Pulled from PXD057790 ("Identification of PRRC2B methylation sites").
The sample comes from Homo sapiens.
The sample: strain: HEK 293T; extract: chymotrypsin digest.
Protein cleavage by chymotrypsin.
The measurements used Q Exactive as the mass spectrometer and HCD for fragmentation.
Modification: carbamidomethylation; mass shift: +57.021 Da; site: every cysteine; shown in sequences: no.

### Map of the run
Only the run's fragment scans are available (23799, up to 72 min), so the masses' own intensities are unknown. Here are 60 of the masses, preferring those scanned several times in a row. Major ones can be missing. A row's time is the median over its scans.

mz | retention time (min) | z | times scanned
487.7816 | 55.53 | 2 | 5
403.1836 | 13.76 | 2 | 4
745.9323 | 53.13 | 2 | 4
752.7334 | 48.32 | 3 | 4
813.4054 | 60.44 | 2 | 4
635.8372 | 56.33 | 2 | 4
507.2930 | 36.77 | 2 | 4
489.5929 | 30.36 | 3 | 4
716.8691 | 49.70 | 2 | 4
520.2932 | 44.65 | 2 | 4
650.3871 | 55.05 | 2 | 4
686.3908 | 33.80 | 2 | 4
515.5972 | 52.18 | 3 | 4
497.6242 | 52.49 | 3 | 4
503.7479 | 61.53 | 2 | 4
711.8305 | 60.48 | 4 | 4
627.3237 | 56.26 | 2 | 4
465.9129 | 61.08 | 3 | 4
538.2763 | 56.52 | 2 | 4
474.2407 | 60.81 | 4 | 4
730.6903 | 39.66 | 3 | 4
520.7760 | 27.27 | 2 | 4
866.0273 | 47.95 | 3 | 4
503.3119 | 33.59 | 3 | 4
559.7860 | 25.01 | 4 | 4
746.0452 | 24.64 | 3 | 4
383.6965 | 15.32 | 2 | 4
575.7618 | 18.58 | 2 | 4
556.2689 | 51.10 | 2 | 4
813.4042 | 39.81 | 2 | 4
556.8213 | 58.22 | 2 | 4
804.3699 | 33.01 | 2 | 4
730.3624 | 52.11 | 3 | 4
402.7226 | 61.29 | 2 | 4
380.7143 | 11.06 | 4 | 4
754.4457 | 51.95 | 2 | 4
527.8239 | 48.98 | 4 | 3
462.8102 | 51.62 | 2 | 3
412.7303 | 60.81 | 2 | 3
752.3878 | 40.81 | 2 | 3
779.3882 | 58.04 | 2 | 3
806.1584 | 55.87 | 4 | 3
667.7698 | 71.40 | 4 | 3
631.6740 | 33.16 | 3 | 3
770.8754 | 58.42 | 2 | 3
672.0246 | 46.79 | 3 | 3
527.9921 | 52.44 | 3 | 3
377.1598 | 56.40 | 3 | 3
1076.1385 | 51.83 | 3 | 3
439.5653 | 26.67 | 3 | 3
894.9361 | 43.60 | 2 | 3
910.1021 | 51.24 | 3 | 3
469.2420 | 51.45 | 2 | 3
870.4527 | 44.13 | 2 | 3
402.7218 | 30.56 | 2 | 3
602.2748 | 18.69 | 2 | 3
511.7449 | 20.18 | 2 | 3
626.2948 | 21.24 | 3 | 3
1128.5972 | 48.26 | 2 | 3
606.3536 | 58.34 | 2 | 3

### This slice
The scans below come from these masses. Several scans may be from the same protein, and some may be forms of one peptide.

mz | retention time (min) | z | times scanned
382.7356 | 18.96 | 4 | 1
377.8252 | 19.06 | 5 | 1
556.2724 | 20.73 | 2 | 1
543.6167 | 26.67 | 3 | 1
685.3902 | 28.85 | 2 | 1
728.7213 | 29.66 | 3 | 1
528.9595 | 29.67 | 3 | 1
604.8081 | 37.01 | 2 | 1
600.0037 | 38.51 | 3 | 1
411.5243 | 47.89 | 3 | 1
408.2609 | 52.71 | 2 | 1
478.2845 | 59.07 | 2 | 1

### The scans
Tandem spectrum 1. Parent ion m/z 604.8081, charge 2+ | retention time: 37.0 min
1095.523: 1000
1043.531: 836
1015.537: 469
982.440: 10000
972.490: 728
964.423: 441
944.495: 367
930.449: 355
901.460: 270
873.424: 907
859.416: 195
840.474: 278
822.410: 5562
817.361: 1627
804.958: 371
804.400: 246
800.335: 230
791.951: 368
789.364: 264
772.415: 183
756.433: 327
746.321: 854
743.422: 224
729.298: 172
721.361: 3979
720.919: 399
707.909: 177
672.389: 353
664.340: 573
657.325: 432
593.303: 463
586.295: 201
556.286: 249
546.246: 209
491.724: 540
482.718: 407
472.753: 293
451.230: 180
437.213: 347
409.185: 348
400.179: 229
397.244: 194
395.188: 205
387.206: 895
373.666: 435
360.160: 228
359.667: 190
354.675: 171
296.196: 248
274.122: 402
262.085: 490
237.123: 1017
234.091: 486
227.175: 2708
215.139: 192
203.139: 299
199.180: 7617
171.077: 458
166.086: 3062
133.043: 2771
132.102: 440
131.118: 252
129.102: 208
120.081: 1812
Best match: LLCTGAREAAF [99%]
Identified fragments: 120.081 (F immonium), 133.043 (C(cam) immonium), 166.086 (y1), 199.180 (a2), 227.175 (b2), 234.091 (internal CT-CO), 237.123 (y2), 262.085 (internal CT), 274.122 (internal LC), 387.206 (b3), 451.230 (b8++), 482.718 (y9-H2O++), 491.724 (y9++), 593.303 (y5), 664.340 (y6), 721.361 (y7), 772.415 (b7), 804.400 (y8-H2O), 822.410 (y8), 901.460 (b8), 944.495 (a9), 964.423 (y9-H2O), 972.490 (b9), 982.440 (y9), 1015.537 (a10), 1043.531 (b10), 1095.523 (y10)

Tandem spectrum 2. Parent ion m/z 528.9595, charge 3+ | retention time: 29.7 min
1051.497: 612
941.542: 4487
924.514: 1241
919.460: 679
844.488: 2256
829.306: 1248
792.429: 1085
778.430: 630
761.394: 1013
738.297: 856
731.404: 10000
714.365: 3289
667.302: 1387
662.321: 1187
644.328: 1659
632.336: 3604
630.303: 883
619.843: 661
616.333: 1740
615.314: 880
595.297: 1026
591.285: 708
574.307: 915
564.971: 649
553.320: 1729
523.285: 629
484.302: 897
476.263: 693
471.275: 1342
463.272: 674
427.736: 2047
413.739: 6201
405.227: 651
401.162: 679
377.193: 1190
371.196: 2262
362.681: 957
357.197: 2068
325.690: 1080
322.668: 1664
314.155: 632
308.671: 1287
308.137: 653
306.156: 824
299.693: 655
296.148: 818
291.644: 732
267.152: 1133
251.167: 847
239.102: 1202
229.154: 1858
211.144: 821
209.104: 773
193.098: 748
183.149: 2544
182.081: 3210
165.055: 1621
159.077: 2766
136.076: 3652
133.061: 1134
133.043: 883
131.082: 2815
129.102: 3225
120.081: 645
Best match: RKAQCPIVERLTN [99%]
Identified fragments: 133.043 (C(cam) immonium), 133.061 (y1), 183.149 (internal PI-CO), 211.144 (internal PI), 314.155 (b5-NH3++), 322.668 (b5++), 357.197 (y6-H2O++), 362.681 (b6-NH3++), 371.196 (b6++), 413.739 (y7-H2O++), 427.736 (b7++), 471.275 (y8++), 484.302 (b4), 523.285 (precursor-NH3+++), 615.314 (y10++), 616.333 (a5), 619.843 (b10++), 632.336 (y5), 644.328 (b5), 731.404 (y6), 844.488 (y7), 924.514 (y8-NH3), 941.542 (y8)

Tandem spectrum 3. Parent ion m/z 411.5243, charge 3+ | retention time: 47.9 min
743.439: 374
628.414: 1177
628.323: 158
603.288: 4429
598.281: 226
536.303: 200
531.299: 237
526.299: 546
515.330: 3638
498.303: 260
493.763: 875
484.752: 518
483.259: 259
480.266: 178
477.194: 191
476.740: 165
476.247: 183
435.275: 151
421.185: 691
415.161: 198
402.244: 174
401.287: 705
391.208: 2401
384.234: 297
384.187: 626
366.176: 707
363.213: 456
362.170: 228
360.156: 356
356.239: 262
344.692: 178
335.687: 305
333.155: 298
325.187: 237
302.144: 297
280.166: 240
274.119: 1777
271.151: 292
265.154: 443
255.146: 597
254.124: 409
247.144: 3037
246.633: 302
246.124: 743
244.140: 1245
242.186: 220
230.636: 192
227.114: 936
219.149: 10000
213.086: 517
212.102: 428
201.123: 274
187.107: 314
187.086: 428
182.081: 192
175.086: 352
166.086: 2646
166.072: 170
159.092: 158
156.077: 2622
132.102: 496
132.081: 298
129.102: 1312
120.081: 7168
Best match: SWFVDDVEVH [99%]
Identified fragments: 120.081 (F immonium), 156.077 (y1), 159.092 (W immonium), 246.124 (a2), 255.146 (y2), 274.119 (b2), 362.170 (internal FVD), 366.176 (y3-H2O), 384.187 (y3), 421.185 (b3), 477.194 (internal FVDD), 483.259 (y4), 598.281 (y5)

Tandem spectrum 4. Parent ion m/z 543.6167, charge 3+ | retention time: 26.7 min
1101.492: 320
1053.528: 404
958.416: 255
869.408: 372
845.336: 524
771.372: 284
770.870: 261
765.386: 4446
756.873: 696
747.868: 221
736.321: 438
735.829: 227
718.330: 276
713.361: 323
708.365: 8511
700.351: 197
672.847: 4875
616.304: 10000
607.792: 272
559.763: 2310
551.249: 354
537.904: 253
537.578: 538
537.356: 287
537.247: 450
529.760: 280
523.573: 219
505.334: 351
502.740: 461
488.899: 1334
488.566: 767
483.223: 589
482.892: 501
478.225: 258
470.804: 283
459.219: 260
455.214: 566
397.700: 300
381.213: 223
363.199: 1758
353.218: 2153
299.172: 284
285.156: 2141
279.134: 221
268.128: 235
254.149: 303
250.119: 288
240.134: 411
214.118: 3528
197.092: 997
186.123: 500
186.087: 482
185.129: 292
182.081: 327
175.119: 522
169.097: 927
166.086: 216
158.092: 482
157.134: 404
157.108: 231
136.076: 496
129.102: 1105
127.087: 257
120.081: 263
Best match: VNAIINSGPREDSTR [99%]
Identified fragments: 157.108 (y1-H2O), 157.134 (internal AI-CO), 158.092 (y1-NH3), 175.119 (y1), 185.129 (internal AI), 186.087 (internal NA), 186.123 (a2), 197.092 (b2-NH3), 214.118 (b2), 268.128 (b3-NH3), 285.156 (b3), 299.172 (internal NAI), 363.199 (y3), 381.213 (b4-NH3), 478.225 (y4), 502.740 (y9++), 551.249 (y10-NH3++), 559.763 (y10++), 607.792 (y11-NH3++), 616.304 (y11++), 672.847 (y12++), 708.365 (y13++), 756.873 (y14-NH3++), 765.386 (y14++), 1101.492 (y10-NH3)

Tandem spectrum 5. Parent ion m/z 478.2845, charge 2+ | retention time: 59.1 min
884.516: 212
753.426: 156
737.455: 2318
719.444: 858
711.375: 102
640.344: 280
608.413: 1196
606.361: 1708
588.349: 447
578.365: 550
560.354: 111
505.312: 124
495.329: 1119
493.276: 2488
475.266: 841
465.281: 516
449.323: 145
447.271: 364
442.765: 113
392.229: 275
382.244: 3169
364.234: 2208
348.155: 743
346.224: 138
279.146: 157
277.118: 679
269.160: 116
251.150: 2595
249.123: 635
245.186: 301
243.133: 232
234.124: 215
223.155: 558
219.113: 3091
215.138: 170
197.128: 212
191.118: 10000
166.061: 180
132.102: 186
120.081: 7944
Best match: AFEIIHLL [99%]
Identified fragments: 120.081 (F immonium), 132.102 (y1), 191.118 (a2), 215.138 (internal EI-CO), 219.113 (b2), 223.155 (internal IH-CO), 243.133 (internal EI), 245.186 (y2), 249.123 (internal FE-CO), 251.150 (internal IH), 277.118 (internal FE), 348.155 (b3), 364.234 (y3-H2O), 382.244 (y3), 442.765 (y7++), 493.276 (internal EIIH), 495.329 (y4), 608.413 (y5), 711.375 (b6), 719.444 (y6-H2O), 737.455 (y6), 884.516 (y7)

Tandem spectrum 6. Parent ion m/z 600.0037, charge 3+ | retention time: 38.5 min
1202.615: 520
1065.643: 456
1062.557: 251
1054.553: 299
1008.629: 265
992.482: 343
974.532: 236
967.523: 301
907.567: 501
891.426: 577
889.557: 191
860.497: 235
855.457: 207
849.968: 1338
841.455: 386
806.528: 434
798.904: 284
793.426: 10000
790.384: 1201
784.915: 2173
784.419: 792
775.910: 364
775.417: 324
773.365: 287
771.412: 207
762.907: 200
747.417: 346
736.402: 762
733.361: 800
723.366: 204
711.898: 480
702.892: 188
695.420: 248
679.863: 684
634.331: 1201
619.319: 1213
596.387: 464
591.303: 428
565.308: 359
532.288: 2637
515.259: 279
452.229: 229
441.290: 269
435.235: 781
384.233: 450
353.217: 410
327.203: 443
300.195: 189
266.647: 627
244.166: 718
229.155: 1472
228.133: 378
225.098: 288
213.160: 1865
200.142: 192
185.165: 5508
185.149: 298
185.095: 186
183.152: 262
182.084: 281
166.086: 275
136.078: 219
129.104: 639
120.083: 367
Best match: VINIRPITTGNSPPRY [90%]
Identified fragments: 136.078 (Y immonium), 182.084 (y1), 185.165 (a2), 213.160 (b2), 228.133 (internal IN), 266.647 (y4++), 327.203 (b3), 384.233 (internal NIR), 435.235 (y3), 515.259 (y4-NH3), 532.288 (y4), 596.387 (b5), 619.319 (y5), 679.863 (y12++), 733.361 (y6), 736.402 (y13++), 773.365 (y7-NH3), 784.419 (y14-H2O++), 784.915 (y14-NH3++), 790.384 (y7), 793.426 (y14++), 806.528 (b7), 841.455 (y15-NH3++), 849.968 (y15++), 889.557 (b8-H2O), 891.426 (y8), 907.567 (b8), 992.482 (y9), 1008.629 (b9), 1065.643 (b10), 1202.615 (y11)

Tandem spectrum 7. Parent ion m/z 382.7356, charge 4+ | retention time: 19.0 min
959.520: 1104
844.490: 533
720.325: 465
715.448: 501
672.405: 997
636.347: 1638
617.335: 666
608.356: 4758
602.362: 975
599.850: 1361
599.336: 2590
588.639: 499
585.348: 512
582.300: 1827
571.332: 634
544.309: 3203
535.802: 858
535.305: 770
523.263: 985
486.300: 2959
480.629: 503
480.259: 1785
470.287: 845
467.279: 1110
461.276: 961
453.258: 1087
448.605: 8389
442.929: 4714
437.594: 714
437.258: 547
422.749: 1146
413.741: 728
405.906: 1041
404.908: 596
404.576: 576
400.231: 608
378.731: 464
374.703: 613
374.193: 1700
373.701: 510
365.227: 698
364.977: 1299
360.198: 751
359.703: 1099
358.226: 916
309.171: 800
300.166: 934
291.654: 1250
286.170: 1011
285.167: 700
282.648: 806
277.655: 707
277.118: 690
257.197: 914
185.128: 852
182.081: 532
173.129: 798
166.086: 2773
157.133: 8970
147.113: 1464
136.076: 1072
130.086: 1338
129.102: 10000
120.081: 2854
Best match: AIKKKDELERVAK [99%]
Identified fragments: 129.102 (y1-H2O), 130.086 (y1-NH3), 147.113 (y1), 157.133 (a2), 185.128 (b2), 257.197 (internal KK), 358.226 (y6++), 364.977 (y12++++), 365.227 (y12++++ isotope), 404.576 (b10+++), 404.908 (b10+++ isotope), 405.906 (y10+++), 413.741 (y7-H2O++), 422.749 (y7++), 437.594 (b11+++), 448.605 (y11+++), 461.276 (b12+++), 480.259 (y8++), 486.300 (y12+++), 535.305 (y9-H2O++), 535.802 (y9-H2O++ isotope), 544.309 (y9++), 602.362 (y5), 608.356 (y10++), 672.405 (y11++), 715.448 (y6), 844.490 (y7), 959.520 (y8)

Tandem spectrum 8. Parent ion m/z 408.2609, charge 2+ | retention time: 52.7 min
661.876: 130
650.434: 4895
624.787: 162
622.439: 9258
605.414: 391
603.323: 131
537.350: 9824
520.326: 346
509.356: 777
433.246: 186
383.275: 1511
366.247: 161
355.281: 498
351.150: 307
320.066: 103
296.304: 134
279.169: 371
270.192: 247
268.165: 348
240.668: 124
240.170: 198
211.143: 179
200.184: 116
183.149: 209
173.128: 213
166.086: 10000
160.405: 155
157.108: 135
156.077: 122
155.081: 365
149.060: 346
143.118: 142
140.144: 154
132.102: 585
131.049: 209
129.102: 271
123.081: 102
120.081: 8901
Best match: RLLPGIF [90%]
Identified fragments: 120.081 (F immonium), 155.081 (internal PG), 166.086 (y1), 183.149 (internal LP-CO), 211.143 (internal LP), 240.668 (b4++), 268.165 (internal LPG), 270.192 (b2), 279.169 (y2), 355.281 (a3), 366.247 (b3-NH3), 383.275 (b3), 433.246 (y4), 509.356 (a5), 520.326 (b5-NH3), 537.350 (b5), 622.439 (a6), 650.434 (b6)

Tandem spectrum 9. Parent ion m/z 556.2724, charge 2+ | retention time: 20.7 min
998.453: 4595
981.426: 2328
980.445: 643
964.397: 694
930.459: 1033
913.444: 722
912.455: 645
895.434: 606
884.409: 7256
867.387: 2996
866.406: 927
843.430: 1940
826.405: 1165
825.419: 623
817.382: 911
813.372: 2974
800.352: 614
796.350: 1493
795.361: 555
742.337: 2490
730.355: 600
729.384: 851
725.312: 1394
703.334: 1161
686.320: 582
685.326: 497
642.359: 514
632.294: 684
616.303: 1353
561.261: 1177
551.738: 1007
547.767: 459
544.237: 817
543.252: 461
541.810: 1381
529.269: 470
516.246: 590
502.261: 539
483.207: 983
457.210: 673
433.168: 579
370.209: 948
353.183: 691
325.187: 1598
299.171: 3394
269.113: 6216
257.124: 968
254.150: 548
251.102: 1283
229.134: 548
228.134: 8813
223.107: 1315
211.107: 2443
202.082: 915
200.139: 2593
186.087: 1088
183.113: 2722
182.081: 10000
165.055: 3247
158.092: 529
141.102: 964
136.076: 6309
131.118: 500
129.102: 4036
Best match: INAAKGSSNSY [99%]
Identified fragments: 136.076 (Y immonium), 158.092 (internal NA-CO), 182.081 (y1), 186.087 (internal NA), 200.139 (a2), 202.082 (internal SN), 211.107 (b2-NH3), 228.134 (b2), 251.102 (y2-H2O), 257.124 (internal NAA), 269.113 (y2), 299.171 (b3), 353.183 (b4-NH3), 370.209 (b4), 642.359 (b7), 725.312 (y7-NH3), 729.384 (b8), 742.337 (y7), 795.361 (y8-H2O), 796.350 (y8-NH3), 813.372 (y8), 825.419 (b9-H2O), 826.405 (b9-NH3), 843.430 (b9), 866.406 (y9-H2O), 867.387 (y9-NH3), 884.409 (y9), 912.455 (b10-H2O), 913.444 (b10-NH3), 930.459 (b10), 980.445 (y10-H2O), 981.426 (y10-NH3), 998.453 (y10)

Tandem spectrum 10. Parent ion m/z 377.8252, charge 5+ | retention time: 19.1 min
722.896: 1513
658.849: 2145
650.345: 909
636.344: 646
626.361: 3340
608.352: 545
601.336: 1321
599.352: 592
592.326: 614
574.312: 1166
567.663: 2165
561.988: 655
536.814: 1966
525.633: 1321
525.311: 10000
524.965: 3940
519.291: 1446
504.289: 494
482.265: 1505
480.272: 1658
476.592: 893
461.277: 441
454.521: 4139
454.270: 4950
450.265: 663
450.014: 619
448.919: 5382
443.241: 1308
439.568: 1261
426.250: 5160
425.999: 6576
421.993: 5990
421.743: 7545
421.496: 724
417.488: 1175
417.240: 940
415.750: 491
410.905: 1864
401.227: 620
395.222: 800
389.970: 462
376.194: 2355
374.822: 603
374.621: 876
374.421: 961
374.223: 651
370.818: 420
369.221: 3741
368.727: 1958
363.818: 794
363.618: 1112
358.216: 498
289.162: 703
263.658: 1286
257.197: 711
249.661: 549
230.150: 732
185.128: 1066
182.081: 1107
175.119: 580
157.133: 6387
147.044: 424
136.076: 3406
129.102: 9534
Relative to scan 7, this peptide measures about 357.18 Da heavier. The peaks in common include scan 7's b2 and b12+++. Moved by the same mass, divided by the ion's charge: scan 7's y1 to 504.289 (y4 here), y6++ to 536.814 (y9++ here), y7++ to 601.336 (y10++ here), y8++ to 658.849 (y11++ here), y9++ to 722.896 (y12++ here).
Best match: AIKKKDELERVAKSNR [99%]
Identified fragments: 157.133 (a2), 175.119 (y1), 185.128 (b2), 289.162 (y2), 358.216 (y9+++), 363.618 (y15^5), 363.818 (y15^5 isotope), 374.223 (precursor-H2O^5), 374.421 (precursor-NH3^5), 374.621 (precursor-NH3^5 isotope), 374.822 (precursor-NH3^5 2nd isotope), 376.194 (y3), 401.227 (y10+++), 415.750 (y7++), 439.568 (y11+++), 461.277 (b12+++), 480.272 (y8++), 482.265 (y12+++), 504.289 (y4), 524.965 (y13+++), 536.814 (y9++), 567.663 (y14+++), 592.326 (y10-H2O++), 601.336 (y10++), 658.849 (y11++), 722.896 (y12++)

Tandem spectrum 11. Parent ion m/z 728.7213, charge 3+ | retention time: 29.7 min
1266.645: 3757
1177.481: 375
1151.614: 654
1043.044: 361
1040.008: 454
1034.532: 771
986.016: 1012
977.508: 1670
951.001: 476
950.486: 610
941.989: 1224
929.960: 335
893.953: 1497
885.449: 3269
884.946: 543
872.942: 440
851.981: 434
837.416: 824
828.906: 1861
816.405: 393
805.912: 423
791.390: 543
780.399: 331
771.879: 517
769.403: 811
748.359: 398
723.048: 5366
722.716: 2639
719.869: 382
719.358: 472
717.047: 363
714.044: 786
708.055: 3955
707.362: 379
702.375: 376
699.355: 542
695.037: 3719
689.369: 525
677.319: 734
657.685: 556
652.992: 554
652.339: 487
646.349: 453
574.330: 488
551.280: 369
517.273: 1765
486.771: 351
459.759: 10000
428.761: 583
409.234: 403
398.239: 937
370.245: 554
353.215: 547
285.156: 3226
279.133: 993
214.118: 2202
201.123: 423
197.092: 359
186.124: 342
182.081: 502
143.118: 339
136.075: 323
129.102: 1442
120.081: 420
Compared with scan 4, this peptide measures about 555.31 Da heavier. Shared peaks include scan 4's b2 and b3. Shifted by that mass, divided by the ion's charge: that scan's y9++ to 780.399 (y15++ here), y10++ to 837.416 (y16++ here), y11++ to 893.953 (y17++ here), y13++ to 986.016 (y19++ here), y14++ to 1043.044 (y20++ here).
Best match: VNAIINSGPREDSTRIGRAGT [90%]
Identified fragments: 186.124 (a2), 197.092 (b2-NH3), 214.118 (b2), 285.156 (b3), 370.245 (a4), 398.239 (b4), 459.759 (y9++), 517.273 (y10++), 574.330 (y6), 657.685 (y19+++), 719.358 (b14-NH3++), 722.716 (precursor-H2O+++), 723.048 (precursor-NH3+++), 771.879 (y15-NH3++), 780.399 (y15++), 805.912 (b15++), 828.906 (y16-NH3++), 837.416 (y16++), 884.946 (y17-H2O++), 885.449 (y17-NH3++), 893.953 (y17++), 941.989 (y18-NH3++), 977.508 (y19-NH3++), 986.016 (y19++), 1034.532 (y20-NH3++), 1043.044 (y20++), 1151.614 (b11), 1266.645 (b12)

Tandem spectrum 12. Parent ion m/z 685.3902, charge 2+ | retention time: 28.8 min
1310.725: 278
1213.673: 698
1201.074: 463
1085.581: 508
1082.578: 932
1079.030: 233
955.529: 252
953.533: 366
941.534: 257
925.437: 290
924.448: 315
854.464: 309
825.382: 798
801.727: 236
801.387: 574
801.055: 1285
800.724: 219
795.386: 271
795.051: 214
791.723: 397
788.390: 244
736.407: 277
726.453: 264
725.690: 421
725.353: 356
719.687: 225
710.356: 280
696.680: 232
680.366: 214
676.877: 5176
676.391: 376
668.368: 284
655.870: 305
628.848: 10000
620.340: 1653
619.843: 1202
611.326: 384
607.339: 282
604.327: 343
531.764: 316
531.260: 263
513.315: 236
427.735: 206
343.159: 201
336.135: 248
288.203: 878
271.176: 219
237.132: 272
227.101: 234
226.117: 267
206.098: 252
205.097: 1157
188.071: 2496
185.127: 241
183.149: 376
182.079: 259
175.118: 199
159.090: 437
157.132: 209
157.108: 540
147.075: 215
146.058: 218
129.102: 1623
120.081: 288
Compared with scan 2, the neutral mass is about 215.09 Da lighter. Recurring here: scan 2's b7++ and b10++. Shifted by that mass: scan 2's y8 to 726.453 (y6 here).
Best match: RKAQCPIVERL [99%]
Identified fragments: 271.176 (y2-NH3), 288.203 (y2), 427.735 (b7++), 607.339 (y10++), 611.326 (b10-NH3++), 619.843 (b10++), 620.340 (b10++ isotope), 676.391 (precursor-H2O++), 676.877 (precursor-NH3++), 726.453 (y6), 854.464 (b7), 953.533 (b8), 1082.578 (b9), 1085.581 (y9), 1213.673 (y10)

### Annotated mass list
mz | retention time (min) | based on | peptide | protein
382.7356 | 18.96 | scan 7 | AIKKKDELERVAK | RPS5
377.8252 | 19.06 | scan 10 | AIKKKDELERVAKSNR | RPS5
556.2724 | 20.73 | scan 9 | INAAKGSSNSY | RPS5
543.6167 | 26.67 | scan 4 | VNAIINSGPREDSTR | RPS5
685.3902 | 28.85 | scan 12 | RKAQCPIVERL | RPS5
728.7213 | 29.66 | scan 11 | VNAIINSGPREDSTRIGRAGT | RPS5
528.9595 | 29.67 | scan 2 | RKAQCPIVERLTN | RPS5
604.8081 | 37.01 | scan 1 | LLCTGAREAAF | RPS5
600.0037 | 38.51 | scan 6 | VINIRPITTGNSPPRY | -
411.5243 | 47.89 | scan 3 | SWFVDDVEVH | -
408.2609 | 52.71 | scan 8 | RLLPGIF | DHCR7
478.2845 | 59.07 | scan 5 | AFEIIHLL | RPS5

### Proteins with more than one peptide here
- Scans 1, 2, 4, 5, 7, 9, 10, 11 and 12: 9 peptides of Small ribosomal subunit protein uS7 (RPS5, P46782). These scans cover residues 62-74, 96-103, 113-133, 153-163 and 178-204 of its 204 residues.